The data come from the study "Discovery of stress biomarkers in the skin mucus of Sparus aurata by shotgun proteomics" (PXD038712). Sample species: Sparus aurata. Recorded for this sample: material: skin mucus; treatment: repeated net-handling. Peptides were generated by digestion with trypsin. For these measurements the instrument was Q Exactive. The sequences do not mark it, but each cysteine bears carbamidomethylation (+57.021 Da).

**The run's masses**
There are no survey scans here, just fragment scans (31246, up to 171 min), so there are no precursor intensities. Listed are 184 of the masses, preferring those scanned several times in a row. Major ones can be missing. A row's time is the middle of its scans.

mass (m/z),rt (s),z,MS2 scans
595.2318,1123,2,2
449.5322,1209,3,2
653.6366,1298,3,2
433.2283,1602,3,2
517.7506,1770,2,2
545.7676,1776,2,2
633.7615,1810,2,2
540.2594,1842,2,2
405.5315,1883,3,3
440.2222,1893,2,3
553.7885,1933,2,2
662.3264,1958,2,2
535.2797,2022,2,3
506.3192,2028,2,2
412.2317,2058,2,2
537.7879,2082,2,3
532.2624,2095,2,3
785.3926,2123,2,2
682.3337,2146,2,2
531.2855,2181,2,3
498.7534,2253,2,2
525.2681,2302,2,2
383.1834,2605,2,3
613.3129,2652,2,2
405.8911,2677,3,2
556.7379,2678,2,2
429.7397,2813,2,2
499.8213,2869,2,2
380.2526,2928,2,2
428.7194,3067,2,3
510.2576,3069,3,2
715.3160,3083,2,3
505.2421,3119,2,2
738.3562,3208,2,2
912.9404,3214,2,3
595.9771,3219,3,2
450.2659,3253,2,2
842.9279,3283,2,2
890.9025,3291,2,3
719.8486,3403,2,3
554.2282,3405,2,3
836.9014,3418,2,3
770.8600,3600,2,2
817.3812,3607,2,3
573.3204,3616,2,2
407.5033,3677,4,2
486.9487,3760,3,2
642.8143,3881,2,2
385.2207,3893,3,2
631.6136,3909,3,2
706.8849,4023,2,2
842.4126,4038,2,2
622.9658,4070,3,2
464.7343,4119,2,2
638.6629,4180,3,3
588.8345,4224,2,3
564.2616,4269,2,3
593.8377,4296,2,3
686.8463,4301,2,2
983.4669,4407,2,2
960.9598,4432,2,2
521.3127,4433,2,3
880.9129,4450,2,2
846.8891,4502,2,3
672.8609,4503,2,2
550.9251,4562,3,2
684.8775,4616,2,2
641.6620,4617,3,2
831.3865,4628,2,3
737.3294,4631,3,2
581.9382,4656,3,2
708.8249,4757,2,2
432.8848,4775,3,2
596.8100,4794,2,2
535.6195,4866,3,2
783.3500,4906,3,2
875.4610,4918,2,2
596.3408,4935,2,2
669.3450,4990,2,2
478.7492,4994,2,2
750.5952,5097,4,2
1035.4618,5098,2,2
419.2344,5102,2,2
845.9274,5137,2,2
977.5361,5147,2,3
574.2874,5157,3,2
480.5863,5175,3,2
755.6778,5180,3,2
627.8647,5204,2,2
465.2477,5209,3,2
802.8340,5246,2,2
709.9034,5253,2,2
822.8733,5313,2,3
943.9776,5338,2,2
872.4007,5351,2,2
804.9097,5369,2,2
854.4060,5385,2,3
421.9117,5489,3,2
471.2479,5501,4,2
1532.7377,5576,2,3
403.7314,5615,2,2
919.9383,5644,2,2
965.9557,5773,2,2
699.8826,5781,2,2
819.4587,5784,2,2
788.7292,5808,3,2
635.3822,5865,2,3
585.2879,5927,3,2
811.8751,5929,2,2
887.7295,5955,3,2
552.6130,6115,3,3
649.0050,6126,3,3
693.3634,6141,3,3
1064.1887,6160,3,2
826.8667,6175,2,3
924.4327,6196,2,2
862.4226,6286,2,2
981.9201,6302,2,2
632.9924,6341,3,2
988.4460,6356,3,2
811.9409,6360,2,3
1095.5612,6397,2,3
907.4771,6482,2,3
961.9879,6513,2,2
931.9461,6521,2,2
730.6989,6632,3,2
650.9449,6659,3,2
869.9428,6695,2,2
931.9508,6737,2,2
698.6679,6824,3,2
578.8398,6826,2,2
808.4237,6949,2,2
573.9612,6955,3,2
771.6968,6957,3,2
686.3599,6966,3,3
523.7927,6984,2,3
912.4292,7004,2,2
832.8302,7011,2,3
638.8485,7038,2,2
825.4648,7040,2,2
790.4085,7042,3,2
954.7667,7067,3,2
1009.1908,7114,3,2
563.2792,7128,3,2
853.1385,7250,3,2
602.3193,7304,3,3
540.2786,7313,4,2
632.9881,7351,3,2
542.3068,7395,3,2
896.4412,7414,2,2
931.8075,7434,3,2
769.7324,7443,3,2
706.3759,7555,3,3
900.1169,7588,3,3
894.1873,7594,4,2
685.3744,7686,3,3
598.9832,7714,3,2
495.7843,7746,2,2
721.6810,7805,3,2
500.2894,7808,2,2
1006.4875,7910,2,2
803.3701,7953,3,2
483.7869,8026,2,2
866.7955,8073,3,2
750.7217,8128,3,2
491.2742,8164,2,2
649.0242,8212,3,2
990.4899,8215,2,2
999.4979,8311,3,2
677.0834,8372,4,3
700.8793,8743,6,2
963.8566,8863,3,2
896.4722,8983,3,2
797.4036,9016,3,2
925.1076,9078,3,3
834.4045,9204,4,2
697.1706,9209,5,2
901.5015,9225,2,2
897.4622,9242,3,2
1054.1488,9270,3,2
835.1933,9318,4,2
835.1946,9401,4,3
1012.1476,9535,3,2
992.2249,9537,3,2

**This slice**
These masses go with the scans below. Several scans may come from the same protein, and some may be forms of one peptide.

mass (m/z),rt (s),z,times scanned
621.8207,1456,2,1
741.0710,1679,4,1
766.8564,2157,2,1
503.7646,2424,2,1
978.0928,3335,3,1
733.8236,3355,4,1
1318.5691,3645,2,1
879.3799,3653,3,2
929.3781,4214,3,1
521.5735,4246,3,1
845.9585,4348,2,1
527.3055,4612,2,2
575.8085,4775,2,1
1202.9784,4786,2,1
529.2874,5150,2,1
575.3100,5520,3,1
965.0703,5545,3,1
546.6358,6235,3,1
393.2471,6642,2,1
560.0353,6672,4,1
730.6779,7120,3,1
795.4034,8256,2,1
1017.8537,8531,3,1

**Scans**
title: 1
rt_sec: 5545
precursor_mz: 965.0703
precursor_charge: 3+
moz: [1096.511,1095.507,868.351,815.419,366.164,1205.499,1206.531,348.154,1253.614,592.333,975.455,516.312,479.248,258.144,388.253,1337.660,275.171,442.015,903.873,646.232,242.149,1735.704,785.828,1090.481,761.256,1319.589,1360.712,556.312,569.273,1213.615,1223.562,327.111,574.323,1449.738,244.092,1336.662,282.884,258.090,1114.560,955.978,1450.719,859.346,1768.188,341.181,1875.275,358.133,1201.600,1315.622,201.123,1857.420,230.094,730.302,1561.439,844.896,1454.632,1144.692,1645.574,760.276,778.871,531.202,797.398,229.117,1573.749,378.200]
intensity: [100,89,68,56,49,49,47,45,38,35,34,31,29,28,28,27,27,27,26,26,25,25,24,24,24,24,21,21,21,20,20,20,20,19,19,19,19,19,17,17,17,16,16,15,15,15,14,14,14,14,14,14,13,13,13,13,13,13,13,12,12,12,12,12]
Best candidate: DNQSEGVEVEAPCCLDDCPSDGALQK
ID confidence: fairly confident
Could also be: n/a
From: Family with sequence similarity 120 member C (FAM120C, A0A671VDP7)
Fragment ions: 242.149 is internal GAL, 244.092 is internal DGA, 258.144 is y2-NH3, 275.171 is y2, 358.133 is b3, 388.253 is y3, 516.312 is y5, 531.202 is internal PCCL, 646.232 is internal PCCLD, 730.302 is b7, 761.256 is internal PCCLDD, 815.419 is y8, 859.346 is b8, 868.351 is y15^2, 903.873 is y16^2, 975.455 is y9, 1090.481 is y10, 1205.499 is y11, 1735.704 is y15

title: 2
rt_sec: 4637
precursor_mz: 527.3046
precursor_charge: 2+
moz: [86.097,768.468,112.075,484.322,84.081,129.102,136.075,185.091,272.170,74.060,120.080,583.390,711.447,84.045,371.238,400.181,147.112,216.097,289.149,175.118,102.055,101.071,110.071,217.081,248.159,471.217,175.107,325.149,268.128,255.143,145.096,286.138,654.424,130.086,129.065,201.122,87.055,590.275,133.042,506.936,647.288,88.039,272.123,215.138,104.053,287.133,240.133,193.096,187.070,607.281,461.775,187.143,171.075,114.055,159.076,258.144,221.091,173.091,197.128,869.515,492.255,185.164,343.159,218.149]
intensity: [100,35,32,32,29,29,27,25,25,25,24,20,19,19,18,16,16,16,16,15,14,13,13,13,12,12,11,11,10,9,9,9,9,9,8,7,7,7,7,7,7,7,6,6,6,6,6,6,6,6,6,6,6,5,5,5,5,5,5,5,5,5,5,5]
Best candidate: SPSQVGLPLR
ID confidence: fairly confident
Could also be: n/a
From: Denticleless E3 ubiquitin protein ligase homolog (Drosophila) (DTL, A0A671VJH0)
Fragment ions: 84.045 is immonium Q-NH3, 86.097 is immonium L/I, 101.071 is immonium Q, 175.118 is y1, 185.091 is b2, 272.123 is b3, 400.181 is b4, 654.424 is y6, 869.515 is y8

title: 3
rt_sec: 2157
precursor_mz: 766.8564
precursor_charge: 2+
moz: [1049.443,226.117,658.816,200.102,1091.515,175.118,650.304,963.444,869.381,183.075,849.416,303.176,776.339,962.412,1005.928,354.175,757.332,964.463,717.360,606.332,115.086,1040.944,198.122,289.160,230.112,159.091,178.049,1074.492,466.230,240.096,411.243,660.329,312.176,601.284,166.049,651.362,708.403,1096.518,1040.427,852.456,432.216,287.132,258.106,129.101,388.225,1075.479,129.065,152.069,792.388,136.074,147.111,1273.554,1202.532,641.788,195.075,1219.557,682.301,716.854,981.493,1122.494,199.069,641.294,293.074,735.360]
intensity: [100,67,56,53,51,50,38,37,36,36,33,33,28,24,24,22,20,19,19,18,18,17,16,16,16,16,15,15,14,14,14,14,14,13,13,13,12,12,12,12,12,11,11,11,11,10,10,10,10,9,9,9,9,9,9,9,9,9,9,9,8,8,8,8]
Best candidate: TDPQQNGGEAFVNR
ID confidence: confident
Could also be: n/a
From: Adenosylhomocysteinase like 2 (AHCYL2, A0A671W028)
Fragment ions: 175.118 is y1, 199.069 is b2-H2O, 240.096 is internal GEA-H2O, 258.106 is internal GEA, 289.160 is y2, 354.175 is internal PQQ, 388.225 is y3, 601.284 is y11-H2O^2, 606.332 is y5, 650.304 is y12-NH3^2, 658.816 is y12^2, 717.360 is y6-H2O, 792.388 is y7, 849.416 is y8, 1074.492 is y10-NH3, 1091.515 is y10

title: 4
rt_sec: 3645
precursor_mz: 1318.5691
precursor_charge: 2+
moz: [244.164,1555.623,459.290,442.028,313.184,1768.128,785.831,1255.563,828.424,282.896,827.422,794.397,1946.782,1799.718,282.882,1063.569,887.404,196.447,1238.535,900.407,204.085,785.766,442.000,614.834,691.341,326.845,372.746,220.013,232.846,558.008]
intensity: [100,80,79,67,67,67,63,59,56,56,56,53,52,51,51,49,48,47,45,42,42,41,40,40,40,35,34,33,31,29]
Best candidate: VVNYSQFNESDDADEEYGDSKPK
ID confidence: fairly confident
Could also be: n/a
From: Nuclear casein kinase and cyclin-dependent kinase substrate 1a (NUCKS1, A0A671VQ58)
Fragment ions: 244.164 is y2, 313.184 is b3, 459.290 is y4, 691.341 is b6, 794.397 is y7, 1238.535 is y11, 1555.623 is y14

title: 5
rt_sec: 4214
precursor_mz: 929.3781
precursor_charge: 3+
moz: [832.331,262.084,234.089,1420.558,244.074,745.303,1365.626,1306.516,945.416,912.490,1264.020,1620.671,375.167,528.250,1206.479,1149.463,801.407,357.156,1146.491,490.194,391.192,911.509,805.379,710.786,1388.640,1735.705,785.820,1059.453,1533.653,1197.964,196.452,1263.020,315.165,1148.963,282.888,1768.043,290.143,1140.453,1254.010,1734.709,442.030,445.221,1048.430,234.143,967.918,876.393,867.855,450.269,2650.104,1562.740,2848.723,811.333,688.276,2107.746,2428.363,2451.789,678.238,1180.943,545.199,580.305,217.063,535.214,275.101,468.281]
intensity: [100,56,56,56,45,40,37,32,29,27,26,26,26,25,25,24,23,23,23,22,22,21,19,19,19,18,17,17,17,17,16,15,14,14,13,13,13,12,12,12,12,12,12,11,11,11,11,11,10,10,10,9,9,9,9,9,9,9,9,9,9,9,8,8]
Best candidate: CTLDSDCSLNSLNCSNISGCHTDR
ID confidence: confident
Could also be: n/a
From: Uncharacterized protein (ppp4r1l, A0A671U3J2)
Fragment ions: 234.089 is a2, 244.074 is b2-H2O, 262.084 is b2, 290.143 is y2, 315.165 is internal SLN, 357.156 is b3-H2O, 375.167 is b3, 391.192 is y3, 490.194 is b4, 528.250 is y4, 688.276 is y5, 710.786 is y12^2, 745.303 is y6, 832.331 is y7, 867.855 is y15^2, 945.416 is y8, 967.918 is y17^2, 1059.453 is y9, 1140.453 is y20-NH3^2, 1146.491 is y10, 1148.963 is y20^2, 1149.463 is y20^2 13C, 1197.964 is y21-NH3^2, 1206.479 is y21^2, 1254.010 is y22-H2O^2, 1263.020 is y22^2, 1306.516 is y11, 1420.558 is y12, 1533.653 is y13, 1620.671 is y14, 1734.709 is y15, 1735.705 is y15 13C

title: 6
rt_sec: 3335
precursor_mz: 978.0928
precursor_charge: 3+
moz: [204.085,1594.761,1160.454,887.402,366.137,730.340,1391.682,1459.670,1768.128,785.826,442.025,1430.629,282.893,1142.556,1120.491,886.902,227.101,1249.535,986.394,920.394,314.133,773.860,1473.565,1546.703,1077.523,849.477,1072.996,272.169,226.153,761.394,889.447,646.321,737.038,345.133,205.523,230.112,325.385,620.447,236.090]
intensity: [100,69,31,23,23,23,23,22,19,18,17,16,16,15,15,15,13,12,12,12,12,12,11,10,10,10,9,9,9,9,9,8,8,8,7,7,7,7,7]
Best candidate: SSPKEEEEEDPESPLEEEEEEAEKK
ID confidence: fairly confident
Could also be: n/a
From: Nuclear casein kinase and cyclin-dependent kinase substrate 1a (NUCKS1, A0A671VQ58)
Fragment ions: 314.133 is internal PES, 730.340 is y12^2, 773.860 is y13^2, 785.826 is b14^2, 886.902 is y15^2, 887.402 is y15^2 13C, 1120.491 is y9, 1160.454 is b10, 1249.535 is y10, 1459.670 is y12, 1473.565 is b13, 1546.703 is y13

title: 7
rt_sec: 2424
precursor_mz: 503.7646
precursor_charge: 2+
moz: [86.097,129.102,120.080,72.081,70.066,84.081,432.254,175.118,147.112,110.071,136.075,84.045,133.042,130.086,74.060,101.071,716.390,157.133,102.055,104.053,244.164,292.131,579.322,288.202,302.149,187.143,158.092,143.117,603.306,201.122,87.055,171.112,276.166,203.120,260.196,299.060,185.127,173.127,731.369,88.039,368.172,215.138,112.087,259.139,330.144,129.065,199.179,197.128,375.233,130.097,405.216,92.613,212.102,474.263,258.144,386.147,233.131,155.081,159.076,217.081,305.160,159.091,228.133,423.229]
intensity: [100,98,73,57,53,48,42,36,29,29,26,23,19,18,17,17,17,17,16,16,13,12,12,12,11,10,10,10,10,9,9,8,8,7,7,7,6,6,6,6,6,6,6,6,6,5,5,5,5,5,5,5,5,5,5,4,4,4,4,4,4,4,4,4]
Best candidate: SVAFTPQEK
ID confidence: leaning
Could also be: n/a
From: Denticleless E3 ubiquitin protein ligase homolog (Drosophila) (DTL, A0A671VJH0), if the peptide is right
Fragment ions: 70.066 is immonium P, 72.081 is immonium V, 74.060 is immonium T, 84.045 is immonium E-H2O, 84.081 is immonium K-NH3, 101.071 is immonium Q, 102.055 is immonium E, 120.080 is immonium F, 129.102 is y1-H2O, 130.086 is y1-NH3, 147.112 is y1, 258.144 is b3, 405.216 is b4, 603.306 is b6, 731.369 is b7

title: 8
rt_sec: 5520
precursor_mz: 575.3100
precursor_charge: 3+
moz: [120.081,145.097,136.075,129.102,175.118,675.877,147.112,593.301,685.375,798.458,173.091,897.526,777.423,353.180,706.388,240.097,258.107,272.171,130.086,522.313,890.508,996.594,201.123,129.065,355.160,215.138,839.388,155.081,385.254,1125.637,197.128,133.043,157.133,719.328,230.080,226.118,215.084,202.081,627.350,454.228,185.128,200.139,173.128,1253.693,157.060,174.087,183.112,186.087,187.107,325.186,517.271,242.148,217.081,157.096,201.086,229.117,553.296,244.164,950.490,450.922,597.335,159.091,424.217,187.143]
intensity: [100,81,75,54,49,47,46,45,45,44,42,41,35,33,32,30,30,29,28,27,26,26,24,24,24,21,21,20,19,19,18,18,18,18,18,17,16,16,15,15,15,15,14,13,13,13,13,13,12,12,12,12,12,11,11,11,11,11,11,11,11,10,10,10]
Best candidate: TANSPGAEVVLYHLPR
ID confidence: confident
Could also be: n/a
From: Regulator of MON1-CCZ1 (RMC1, A0A671WV29)
Fragment ions: 136.075 is immonium Y, 145.097 is a2, 155.081 is b2-H2O, 173.091 is b2, 175.118 is y1, 226.118 is internal PGA, 240.097 is internal GAE-H2O, 258.107 is internal GAE, 272.171 is y2, 355.160 is internal PGAE, 385.254 is y3, 454.228 is internal PGAEV, 522.313 is y4, 553.296 is internal PGAEVV, 627.350 is y11^2, 675.877 is y12^2, 685.375 is y5, 798.458 is y6, 897.526 is y7, 996.594 is y8, 1125.637 is y9, 1253.693 is y11

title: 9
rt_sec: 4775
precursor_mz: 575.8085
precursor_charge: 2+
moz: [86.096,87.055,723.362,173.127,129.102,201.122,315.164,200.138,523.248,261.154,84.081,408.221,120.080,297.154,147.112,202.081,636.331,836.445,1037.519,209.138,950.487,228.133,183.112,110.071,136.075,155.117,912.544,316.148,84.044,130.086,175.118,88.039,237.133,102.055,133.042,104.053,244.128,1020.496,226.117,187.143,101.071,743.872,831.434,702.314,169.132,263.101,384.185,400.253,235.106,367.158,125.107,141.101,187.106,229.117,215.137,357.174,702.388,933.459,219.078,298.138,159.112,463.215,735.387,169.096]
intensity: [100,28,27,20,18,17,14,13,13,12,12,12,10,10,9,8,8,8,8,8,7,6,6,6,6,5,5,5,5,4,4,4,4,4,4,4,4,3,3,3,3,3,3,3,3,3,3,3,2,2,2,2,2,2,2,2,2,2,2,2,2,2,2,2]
Best candidate: LSNLSIDFNK
ID confidence: confident
Could also be: n/a
From: Thimet oligopeptidase (THOP1, A0A671VJU2)
Fragment ions: 84.081 is immonium K-NH3, 86.096 is immonium L/I, 87.055 is immonium N, 88.039 is immonium D, 120.080 is immonium F, 129.102 is y1-H2O, 130.086 is y1-NH3, 147.112 is y1, 173.127 is a2, 183.112 is b2-H2O, 200.138 is internal NL-CO, 201.122 is b2, 202.081 is internal SN, 228.133 is internal NL, 229.117 is internal ID, 235.106 is internal DF-CO, 244.128 is y2-NH3, 261.154 is y2, 263.101 is internal DF, 297.154 is b3-H2O, 298.138 is b3-NH3, 315.164 is b3, 316.148 is internal SID, 408.221 is y3, 463.215 is internal SIDF, 523.248 is y4, 636.331 is y5, 723.362 is y6, 836.445 is y7, 933.459 is y8-NH3, 950.487 is y8, 1020.496 is y9-NH3, 1037.519 is y9

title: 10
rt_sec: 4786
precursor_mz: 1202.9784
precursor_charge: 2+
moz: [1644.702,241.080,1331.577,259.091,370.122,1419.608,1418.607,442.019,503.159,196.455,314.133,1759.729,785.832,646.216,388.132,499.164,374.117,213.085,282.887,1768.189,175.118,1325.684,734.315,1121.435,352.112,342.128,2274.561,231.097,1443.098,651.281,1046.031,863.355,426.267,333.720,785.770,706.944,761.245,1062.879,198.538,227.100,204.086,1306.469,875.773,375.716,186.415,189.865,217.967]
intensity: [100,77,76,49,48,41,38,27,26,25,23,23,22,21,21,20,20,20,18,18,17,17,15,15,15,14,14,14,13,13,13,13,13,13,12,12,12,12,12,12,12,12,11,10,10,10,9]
Best candidate: EEEEEDPESPLEEEEEEAEK
ID confidence: fairly confident
Could also be: n/a
From: Nuclear casein kinase and cyclin-dependent kinase substrate 1a (NUCKS1, A0A671VQ58)
Fragment ions: 213.085 is internal DP, 227.100 is internal PE, 231.097 is a2, 241.080 is b2-H2O, 259.091 is b2, 314.133 is internal PES, 342.128 is internal EDP, 370.122 is b3-H2O, 374.117 is internal EED, 388.132 is b3, 499.164 is b4-H2O, 503.159 is internal EEED, 646.216 is b5, 734.315 is y6, 761.245 is b6, 863.355 is y7, 1121.435 is y9, 1331.577 is y11, 1418.607 is y12, 1419.608 is y12 13C, 1644.702 is y14, 1759.729 is y15

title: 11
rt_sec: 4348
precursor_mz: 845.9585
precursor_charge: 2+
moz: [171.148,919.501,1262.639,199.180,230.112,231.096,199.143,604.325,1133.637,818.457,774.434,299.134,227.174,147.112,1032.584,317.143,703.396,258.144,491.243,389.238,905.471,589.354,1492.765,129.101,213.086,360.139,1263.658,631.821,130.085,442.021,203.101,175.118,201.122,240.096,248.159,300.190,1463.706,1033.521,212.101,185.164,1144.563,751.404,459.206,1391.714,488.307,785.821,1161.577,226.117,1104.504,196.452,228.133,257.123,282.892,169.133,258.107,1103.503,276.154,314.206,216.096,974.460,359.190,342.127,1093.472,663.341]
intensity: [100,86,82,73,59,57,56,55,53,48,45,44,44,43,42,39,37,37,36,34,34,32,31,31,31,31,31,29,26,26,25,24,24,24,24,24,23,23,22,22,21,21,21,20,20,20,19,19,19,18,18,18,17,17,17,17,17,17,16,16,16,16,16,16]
Best candidate: VVTEETLTTQTVIEK
ID confidence: confident
Could also be: n/a
From: Ankyrin 3 (ANK3, A0A671XU85)
Fragment ions: 129.101 is y1-H2O, 130.085 is y1-NH3, 147.112 is y1, 171.148 is a2, 199.143 is b2, 258.144 is y2-H2O, 276.154 is y2, 300.190 is b3, 342.127 is internal TEE-H2O, 360.139 is internal TEE, 389.238 is y3, 459.206 is internal VTEE, 488.307 is y4, 589.354 is y5, 818.457 is y7, 919.501 is y8, 1032.584 is y9, 1133.637 is y10, 1391.714 is y12, 1492.765 is y13
Probable second peptide in the scan: ILSSQQQMAVLDQTK (2+), giving 227.174 is b2, 248.159 is y2, 314.206 is b3, 491.243 is y4, 604.325 is y5, 703.396 is y6, 774.434 is y7, 905.471 is y8, 1463.706 is y13

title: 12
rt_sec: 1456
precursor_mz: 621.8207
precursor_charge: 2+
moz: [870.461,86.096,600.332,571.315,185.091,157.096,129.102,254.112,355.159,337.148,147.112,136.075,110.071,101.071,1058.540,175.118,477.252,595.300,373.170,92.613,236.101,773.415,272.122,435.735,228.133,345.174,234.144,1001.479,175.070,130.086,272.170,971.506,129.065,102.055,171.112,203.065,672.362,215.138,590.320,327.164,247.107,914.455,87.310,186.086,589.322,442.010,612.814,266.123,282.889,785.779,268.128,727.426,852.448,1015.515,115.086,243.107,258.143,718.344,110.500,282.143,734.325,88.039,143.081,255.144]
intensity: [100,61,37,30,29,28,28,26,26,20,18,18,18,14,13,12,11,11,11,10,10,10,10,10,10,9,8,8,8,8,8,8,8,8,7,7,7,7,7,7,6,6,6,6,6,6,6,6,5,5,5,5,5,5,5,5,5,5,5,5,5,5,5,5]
Best candidate: SPSTPTTPTTPR
ID confidence: confident
Could also be: n/a
From: MORC family CW-type zinc finger 3a (morc3a, A0A671W9Z5)
Fragment ions: 157.096 is a2, 175.118 is y1, 185.091 is b2, 254.112 is b3-H2O, 255.144 is y2-NH3, 272.122 is b3, 272.170 is y2, 345.174 is a4, 355.159 is b4-H2O, 373.170 is b4, 435.735 is y8^2, 477.252 is y9-H2O^2, 571.315 is y5, 612.814 is parent-H2O^2, 672.362 is y6, 773.415 is y7, 852.448 is y8-H2O, 870.461 is y8, 971.506 is y9, 1058.540 is y10

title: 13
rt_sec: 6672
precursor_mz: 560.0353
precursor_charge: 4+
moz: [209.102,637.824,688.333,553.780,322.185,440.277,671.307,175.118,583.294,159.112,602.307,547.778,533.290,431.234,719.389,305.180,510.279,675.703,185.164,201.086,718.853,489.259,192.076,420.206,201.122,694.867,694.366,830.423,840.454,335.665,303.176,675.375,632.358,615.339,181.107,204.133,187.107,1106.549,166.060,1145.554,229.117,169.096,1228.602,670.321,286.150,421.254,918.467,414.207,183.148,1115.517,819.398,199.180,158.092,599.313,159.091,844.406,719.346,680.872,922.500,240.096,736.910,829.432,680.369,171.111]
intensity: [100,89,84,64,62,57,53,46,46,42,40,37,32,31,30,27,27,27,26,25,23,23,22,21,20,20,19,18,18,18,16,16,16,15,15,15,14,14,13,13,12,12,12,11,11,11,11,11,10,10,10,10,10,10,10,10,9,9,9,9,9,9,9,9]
Best candidate: AHIVFNFHQAVDGIQEQQR
ID confidence: confident
Could also be: n/a
From: Adenylosuccinate synthetase (adssl, A0A671TPA6)
Fragment ions: 158.092 is y1-NH3, 175.118 is y1, 181.107 is a2, 209.102 is b2, 286.150 is y2-NH3, 303.176 is y2, 322.185 is b3, 335.665 is y5-H2O^2, 414.207 is y3-NH3, 421.254 is b4, 431.234 is y3, 547.778 is b9^2, 583.294 is b10^2, 670.321 is y5-H2O, 671.307 is y5-NH3, 688.333 is y5, 718.853 is b13^2, 829.432 is b7, 830.423 is b15-H2O^2

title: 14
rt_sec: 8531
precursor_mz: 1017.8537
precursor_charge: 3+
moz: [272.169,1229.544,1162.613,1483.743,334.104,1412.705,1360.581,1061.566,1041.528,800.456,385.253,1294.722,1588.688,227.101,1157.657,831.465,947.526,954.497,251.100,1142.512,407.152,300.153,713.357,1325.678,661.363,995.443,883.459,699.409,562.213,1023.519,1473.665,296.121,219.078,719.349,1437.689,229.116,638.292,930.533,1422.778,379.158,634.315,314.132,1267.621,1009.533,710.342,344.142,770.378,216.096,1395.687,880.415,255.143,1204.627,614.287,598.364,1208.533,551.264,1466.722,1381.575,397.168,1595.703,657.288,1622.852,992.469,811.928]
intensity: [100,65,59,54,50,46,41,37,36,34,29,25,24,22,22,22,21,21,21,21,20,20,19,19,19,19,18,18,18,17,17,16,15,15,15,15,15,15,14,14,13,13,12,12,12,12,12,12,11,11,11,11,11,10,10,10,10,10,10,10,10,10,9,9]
Best candidate: IYEAHVGIASPESTIASYTNFTTNVLPR
ID confidence: confident
Could also be: n/a
From: 1,4-alpha-glucan branching enzyme (GBE1, A0A671V463)
Fragment ions: 216.096 is internal TN, 227.101 is internal PE, 251.100 is internal SY, 255.143 is y2-NH3, 272.169 is y2, 296.121 is internal SPE-H2O, 314.132 is internal SPE, 379.158 is internal YTN, 385.253 is y3, 598.364 is y5, 614.287 is b5, 634.315 is b12^2, 699.409 is y6, 713.357 is b6, 719.349 is b14-H2O^2, 770.378 is b7, 800.456 is y7, 883.459 is b8, 947.526 is y8, 954.497 is b9, 1023.519 is b10-H2O, 1041.528 is b10, 1061.566 is y9, 1162.613 is y10, 1267.621 is b12, 1325.678 is y11, 1395.687 is y12-NH3, 1412.705 is y12, 1437.689 is b14-H2O, 1466.722 is y13-NH3, 1483.743 is y13

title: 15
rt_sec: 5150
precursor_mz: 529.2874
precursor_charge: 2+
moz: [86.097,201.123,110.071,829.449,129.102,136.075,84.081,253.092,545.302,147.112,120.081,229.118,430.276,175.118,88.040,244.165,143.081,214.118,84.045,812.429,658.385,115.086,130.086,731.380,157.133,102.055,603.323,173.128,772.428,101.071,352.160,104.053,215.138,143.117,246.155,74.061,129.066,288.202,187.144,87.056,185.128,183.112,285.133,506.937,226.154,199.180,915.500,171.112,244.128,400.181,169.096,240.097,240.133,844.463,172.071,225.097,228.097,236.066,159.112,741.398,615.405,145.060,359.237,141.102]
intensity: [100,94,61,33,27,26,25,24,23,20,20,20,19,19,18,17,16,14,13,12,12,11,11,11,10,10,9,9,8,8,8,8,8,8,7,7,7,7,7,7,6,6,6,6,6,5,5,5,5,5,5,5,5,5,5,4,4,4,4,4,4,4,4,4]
Best candidate: DLGNLDAIAR
ID confidence: confident
Could also be: n/a
From: Family with sequence similarity 120 member C (FAM120C, A0A671VDP7)
Fragment ions: 86.097 is immonium L/I, 87.056 is immonium N, 88.040 is a1, 143.117 is internal LG-CO, 157.133 is internal AI-CO, 171.112 is internal LG, 172.071 is internal GN, 175.118 is y1, 185.128 is internal AI, 201.123 is a2, 229.118 is b2, 246.155 is y2, 359.237 is y3, 400.181 is b4, 430.276 is y4, 545.302 is y5, 658.385 is y6, 772.428 is y7, 829.449 is y8

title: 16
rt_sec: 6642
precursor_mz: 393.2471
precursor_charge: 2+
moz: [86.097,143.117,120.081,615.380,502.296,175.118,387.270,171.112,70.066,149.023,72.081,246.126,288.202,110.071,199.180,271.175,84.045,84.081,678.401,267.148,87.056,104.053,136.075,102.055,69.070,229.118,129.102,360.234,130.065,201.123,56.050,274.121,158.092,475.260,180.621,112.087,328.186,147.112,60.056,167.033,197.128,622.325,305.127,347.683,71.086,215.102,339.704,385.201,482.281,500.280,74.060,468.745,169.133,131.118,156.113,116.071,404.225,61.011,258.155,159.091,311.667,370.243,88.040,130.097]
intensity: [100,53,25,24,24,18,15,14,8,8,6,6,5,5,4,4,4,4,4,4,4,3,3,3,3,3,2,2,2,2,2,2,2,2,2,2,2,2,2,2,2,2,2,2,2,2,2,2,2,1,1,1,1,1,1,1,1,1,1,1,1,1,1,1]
Best candidate: GLLDVLR
ID confidence: fairly confident
Could also be: n/a
From: Uncharacterized protein (ppp4r1l, A0A671U3J2)
Fragment ions: 72.081 is immonium V, 86.097 is immonium L/I, 88.040 is immonium D, 112.087 is immonium R-NH3, 143.117 is a2, 158.092 is y1-NH3, 171.112 is b2, 175.118 is y1, 201.123 is internal LD-CO, 215.102 is internal DV, 229.118 is internal LD, 271.175 is y2-NH3, 288.202 is y2, 328.186 is internal LDV, 370.243 is y3-NH3, 387.270 is y3, 502.296 is y4, 615.380 is y5

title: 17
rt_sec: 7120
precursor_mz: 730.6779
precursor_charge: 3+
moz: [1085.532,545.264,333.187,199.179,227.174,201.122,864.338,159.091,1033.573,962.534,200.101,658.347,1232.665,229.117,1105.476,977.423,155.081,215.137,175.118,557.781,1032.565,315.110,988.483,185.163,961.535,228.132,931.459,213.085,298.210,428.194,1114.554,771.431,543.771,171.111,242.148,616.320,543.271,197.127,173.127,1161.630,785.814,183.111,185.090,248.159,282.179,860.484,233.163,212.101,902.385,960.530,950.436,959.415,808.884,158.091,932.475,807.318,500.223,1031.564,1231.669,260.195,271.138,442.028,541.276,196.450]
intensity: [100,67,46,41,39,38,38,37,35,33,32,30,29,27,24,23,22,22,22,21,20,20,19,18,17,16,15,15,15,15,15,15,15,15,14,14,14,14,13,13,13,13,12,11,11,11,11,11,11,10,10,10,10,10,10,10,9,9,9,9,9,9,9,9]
Best candidate: YGHAACFGLQPGCLLPDGTR
ID confidence: confident
Could also be: n/a
From: Thimet oligopeptidase (THOP1, A0A671VJU2)
Fragment ions: 158.091 is y1-NH3, 175.118 is y1, 315.110 is internal PGC, 333.187 is y3, 428.194 is internal PGCL, 500.223 is b5, 541.276 is internal PGCLL, 543.271 is y10^2, 543.771 is y10^2 13C, 545.264 is y5, 658.347 is y6, 771.431 is y7, 807.318 is b7, 864.338 is b8, 931.459 is y8, 959.415 is b9-H2O, 977.423 is b9, 988.483 is y9, 1085.532 is y10, 1105.476 is b10

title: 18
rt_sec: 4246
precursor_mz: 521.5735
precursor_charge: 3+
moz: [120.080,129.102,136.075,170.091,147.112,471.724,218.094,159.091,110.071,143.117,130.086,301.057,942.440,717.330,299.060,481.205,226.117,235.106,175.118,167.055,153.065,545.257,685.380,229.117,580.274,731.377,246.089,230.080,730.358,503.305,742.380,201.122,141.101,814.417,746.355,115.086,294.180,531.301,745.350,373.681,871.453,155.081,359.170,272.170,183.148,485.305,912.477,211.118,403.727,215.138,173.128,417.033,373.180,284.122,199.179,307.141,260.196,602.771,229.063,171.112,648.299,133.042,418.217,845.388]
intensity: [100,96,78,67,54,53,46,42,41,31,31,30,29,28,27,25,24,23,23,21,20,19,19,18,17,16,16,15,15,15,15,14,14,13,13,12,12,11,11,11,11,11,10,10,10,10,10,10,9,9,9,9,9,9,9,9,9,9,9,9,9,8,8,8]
Best candidate: NMLDFPQHVSSCK
ID confidence: confident
Could also be: n/a
From: Thimet oligopeptidase (THOP1, A0A671VJU2)
Fragment ions: 110.071 is immonium H, 120.080 is immonium F, 129.102 is y1-H2O, 130.086 is y1-NH3, 133.042 is immonium C(cam), 147.112 is y1, 218.094 is a2, 229.063 is b2-NH3, 246.089 is b2, 307.141 is y2, 359.170 is b3, 471.724 is y8^2, 481.205 is y4, 545.257 is y9^2, 580.274 is y5, 602.771 is y10^2, 717.330 is y6, 845.388 is y7, 942.440 is y8

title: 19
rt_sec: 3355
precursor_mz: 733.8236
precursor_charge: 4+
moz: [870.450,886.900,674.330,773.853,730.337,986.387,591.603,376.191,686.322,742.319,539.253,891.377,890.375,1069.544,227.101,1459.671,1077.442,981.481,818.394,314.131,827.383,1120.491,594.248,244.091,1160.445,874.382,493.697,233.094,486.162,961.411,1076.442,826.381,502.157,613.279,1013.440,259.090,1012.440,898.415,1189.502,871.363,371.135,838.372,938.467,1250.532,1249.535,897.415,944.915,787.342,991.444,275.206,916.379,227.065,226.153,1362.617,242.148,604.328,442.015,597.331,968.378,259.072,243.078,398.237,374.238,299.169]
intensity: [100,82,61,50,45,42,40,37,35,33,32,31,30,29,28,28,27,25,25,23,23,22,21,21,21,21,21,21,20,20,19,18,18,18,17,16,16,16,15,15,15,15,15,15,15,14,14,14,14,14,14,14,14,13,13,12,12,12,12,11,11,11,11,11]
Same neutral mass as scan 6, in a different charge state and at about the same time. The peaks in common include that scan's b10, y9, y10, y12, y12^2, y13^2 and y15^2.
Best candidate: SSPKEEEEEDPESPLEEEEEEAEKK
ID confidence: confident
Could also be: n/a
From: Nuclear casein kinase and cyclin-dependent kinase substrate 1a (NUCKS1, A0A671VQ58)
Fragment ions: 275.206 is y2, 314.131 is internal PES, 591.603 is y15^3, 604.328 is y5, 613.279 is internal PKEEE, 730.337 is y12^2, 742.319 is internal PKEEEE, 773.853 is y13^2, 787.342 is b7, 838.372 is y14^2, 886.900 is y15^2, 916.379 is b8, 991.444 is y8, 1120.491 is y9, 1160.445 is b10, 1249.535 is y10, 1250.532 is y10 13C, 1362.617 is y11, 1459.671 is y12
Probable second peptide in the scan: EMQDAGM(ox)FYSNR (2+), giving 376.191 is y3, 539.253 is y4, 686.322 is y5, 890.375 is y7, 961.411 is y8, 1076.442 is y9

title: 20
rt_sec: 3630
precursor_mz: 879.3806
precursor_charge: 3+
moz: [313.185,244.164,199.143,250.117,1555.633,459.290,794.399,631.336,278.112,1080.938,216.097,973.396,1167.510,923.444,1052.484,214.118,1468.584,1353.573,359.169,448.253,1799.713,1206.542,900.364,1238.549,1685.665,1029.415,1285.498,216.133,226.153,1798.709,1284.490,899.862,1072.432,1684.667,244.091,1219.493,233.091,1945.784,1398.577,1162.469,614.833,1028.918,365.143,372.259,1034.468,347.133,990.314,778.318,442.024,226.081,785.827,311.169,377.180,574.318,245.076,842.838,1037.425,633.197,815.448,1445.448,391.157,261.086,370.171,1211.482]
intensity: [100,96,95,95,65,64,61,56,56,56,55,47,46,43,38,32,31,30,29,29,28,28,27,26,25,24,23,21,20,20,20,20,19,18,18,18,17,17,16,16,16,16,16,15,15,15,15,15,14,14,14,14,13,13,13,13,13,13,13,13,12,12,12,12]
The same neutral mass as scan 4, at another charge and at about the same time. Shared peaks include that scan's b3, y2, y4, y7, y11 and y14.
Best candidate: VVNYSQFNESDDADEEYGDSKPK
ID confidence: confident
Could also be: n/a
From: Nuclear casein kinase and cyclin-dependent kinase substrate 1a (NUCKS1, A0A671VQ58)
Fragment ions: 199.143 is b2, 214.118 is internal VN, 216.097 is internal SQ, 216.133 is internal SK, 226.081 is internal NE-H2O, 226.153 is y2-H2O, 244.091 is internal NE, 244.164 is y2, 245.076 is internal DE, 250.117 is internal NY-CO, 278.112 is internal NY, 313.185 is b3, 347.133 is internal NYS-H2O, 365.143 is internal NYS, 372.259 is y3, 377.180 is internal VNY, 391.157 is internal FNE, 459.290 is y4, 574.318 is y5, 631.336 is y6, 778.318 is y14^2, 794.399 is y7, 842.838 is y15^2, 899.862 is y16^2, 900.364 is y16^2 13C, 923.444 is y8, 973.396 is y17^2, 1028.918 is y18-NH3^2, 1029.415 is y18-NH3^2 13C, 1034.468 is y9-H2O, 1037.425 is y18^2, 1052.484 is y9, 1072.432 is y19-NH3^2, 1080.938 is y19^2, 1162.469 is y20^2, 1167.510 is y10, 1219.493 is y21^2, 1238.549 is y11, 1353.573 is y12, 1398.577 is b12, 1555.633 is y14, 1684.667 is y15, 1685.665 is y15 13C, 1798.709 is y16, 1799.713 is y16 13C, 1945.784 is y17

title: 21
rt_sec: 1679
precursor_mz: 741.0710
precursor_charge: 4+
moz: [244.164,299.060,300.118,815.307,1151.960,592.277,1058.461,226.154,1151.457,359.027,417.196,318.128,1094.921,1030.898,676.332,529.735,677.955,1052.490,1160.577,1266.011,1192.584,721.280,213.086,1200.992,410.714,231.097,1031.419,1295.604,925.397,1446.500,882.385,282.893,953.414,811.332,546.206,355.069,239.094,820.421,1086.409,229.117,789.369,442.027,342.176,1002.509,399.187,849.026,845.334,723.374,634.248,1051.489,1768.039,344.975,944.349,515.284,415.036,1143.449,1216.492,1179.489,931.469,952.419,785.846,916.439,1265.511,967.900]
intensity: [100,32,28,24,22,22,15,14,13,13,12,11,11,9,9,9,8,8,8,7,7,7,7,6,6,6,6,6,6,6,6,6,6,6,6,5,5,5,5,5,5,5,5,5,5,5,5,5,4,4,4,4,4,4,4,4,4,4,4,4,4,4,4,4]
Best candidate: STEVIENQENKEEEDEPGDNCRDPK
ID confidence: fairly confident
Could also be: n/a
From: Uncharacterized protein (ppp4r1l, A0A671U3J2)
Fragment ions: 226.154 is y2-H2O, 244.164 is y2, 300.118 is b3-H2O, 318.128 is b3, 399.187 is b4-H2O, 417.196 is b4, 529.735 is y9^2, 546.206 is internal DNCR, 789.369 is y6, 811.332 is y20^3, 845.334 is y14^2, 849.026 is y21^3, 1058.461 is y9, 1143.449 is y19-NH3^2, 1216.492 is y20^2

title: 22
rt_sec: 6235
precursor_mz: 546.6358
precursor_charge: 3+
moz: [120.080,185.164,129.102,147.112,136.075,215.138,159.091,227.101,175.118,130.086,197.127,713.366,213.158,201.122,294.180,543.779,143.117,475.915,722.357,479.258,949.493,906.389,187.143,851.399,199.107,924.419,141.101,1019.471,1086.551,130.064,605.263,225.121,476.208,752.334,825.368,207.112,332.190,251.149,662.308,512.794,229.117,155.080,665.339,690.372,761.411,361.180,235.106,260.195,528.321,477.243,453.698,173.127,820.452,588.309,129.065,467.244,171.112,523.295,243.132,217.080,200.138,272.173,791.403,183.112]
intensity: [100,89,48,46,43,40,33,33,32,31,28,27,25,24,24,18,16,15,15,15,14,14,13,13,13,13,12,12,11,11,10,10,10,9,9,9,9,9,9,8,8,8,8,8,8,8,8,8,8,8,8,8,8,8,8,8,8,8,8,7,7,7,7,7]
Best candidate: LVPEIHEEGNLLFK
ID confidence: fairly confident
Could also be: n/a
From: peptidylprolyl isomerase (AIP, A0A671X2U0)
Fragment ions: 120.080 is immonium F, 129.102 is y1-H2O, 130.086 is y1-NH3, 147.112 is y1, 185.164 is a2, 213.158 is b2, 294.180 is y2, 475.915 is y12^3, 477.243 is internal PEIH, 543.779 is y9^2, 713.366 is y12^2, 820.452 is y7, 949.493 is y8, 1086.551 is y9

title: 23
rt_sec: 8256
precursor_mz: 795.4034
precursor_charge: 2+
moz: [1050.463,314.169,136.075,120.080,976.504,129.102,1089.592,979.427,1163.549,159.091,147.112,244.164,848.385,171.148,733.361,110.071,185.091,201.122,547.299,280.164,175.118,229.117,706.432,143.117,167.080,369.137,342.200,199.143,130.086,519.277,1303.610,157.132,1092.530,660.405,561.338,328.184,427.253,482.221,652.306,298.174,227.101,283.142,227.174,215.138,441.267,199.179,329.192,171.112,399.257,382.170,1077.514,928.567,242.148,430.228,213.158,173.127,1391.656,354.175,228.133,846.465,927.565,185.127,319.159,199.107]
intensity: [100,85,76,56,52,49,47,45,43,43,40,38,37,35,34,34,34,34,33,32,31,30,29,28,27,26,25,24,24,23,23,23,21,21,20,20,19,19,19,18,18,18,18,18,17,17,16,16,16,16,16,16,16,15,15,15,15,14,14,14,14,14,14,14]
Best candidate: VVDLLAMDADIVCR
ID confidence: confident
Could also be: n/a
From: Adenylosuccinate synthetase (adssl, A0A671TPA6)
Fragment ions: 171.148 is a2, 175.118 is y1, 199.143 is b2, 314.169 is b3, 328.184 is internal VDL, 342.200 is internal DLL, 399.257 is a4, 427.253 is b4, 441.267 is internal VDLL, 547.299 is y4, 733.361 is y6, 848.385 is y7, 979.427 is y8, 1050.463 is y9, 1163.549 is y10, 1391.656 is y12

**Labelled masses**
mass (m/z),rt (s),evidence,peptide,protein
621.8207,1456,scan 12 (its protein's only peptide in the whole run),SPSTPTTPTTPR,morc3a (rests on one peptide)
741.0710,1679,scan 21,STEVIENQENKEEEDEPGDNCRDPK,ppp4r1l
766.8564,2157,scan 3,TDPQQNGGEAFVNR,AHCYL2
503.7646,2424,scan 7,SVAFTPQEK (uncertain),"DTL, if the peptide is right"
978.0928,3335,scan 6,SSPKEEEEEDPESPLEEEEEEAEKK,NUCKS1
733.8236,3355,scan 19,SSPKEEEEEDPESPLEEEEEEAEKK,NUCKS1
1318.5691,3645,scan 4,VVNYSQFNESDDADEEYGDSKPK,NUCKS1
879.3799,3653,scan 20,VVNYSQFNESDDADEEYGDSKPK,NUCKS1
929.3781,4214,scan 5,CTLDSDCSLNSLNCSNISGCHTDR,ppp4r1l
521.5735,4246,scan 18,NMLDFPQHVSSCK,THOP1
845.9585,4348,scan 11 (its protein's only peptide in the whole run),VVTEETLTTQTVIEK,ANK3 (rests on one peptide)
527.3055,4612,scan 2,SPSQVGLPLR,DTL
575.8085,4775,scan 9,LSNLSIDFNK,THOP1
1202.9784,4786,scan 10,EEEEEDPESPLEEEEEEAEK,NUCKS1
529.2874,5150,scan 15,DLGNLDAIAR,FAM120C
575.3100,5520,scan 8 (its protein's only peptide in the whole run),TANSPGAEVVLYHLPR,RMC1 (rests on one peptide)
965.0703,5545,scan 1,DNQSEGVEVEAPCCLDDCPSDGALQK,FAM120C
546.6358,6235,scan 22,LVPEIHEEGNLLFK,AIP
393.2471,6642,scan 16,GLLDVLR,ppp4r1l
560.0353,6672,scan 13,AHIVFNFHQAVDGIQEQQR,adssl
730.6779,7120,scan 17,YGHAACFGLQPGCLLPDGTR,THOP1
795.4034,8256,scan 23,VVDLLAMDADIVCR,adssl
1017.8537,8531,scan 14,IYEAHVGIASPESTIASYTNFTTNVLPR,GBE1

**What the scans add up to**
- Scans 1 and 15: 2 peptides of Family with sequence similarity 120 member C (FAM120C, A0A671VDP7). These scans cover residues 309-318 and 1012-1037 of its 1039 residues.
- Scans 4, 6, 10, 19 and 20: 3 peptides of Nuclear casein kinase and cyclin-dependent kinase substrate 1a (NUCKS1, A0A671VQ58). These scans cover residues 10-32 and 242-266 of its 303 residues.
- Scans 5, 16 and 21: 3 peptides of Uncharacterized protein (ppp4r1l, A0A671U3J2). These scans cover residues 84-90, 359-382 and 483-507 of its 1014 residues.
- Scans 9, 17 and 18: 3 peptides of Thimet oligopeptidase (THOP1, A0A671VJU2). These scans cover residues 111-123, 202-211 and 452-471 of its 719 residues.
- Scans 13 and 23: 2 peptides of Adenylosuccinate synthetase (adssl, A0A671TPA6). These scans cover residues 68-81 and 155-173 of its 478 residues.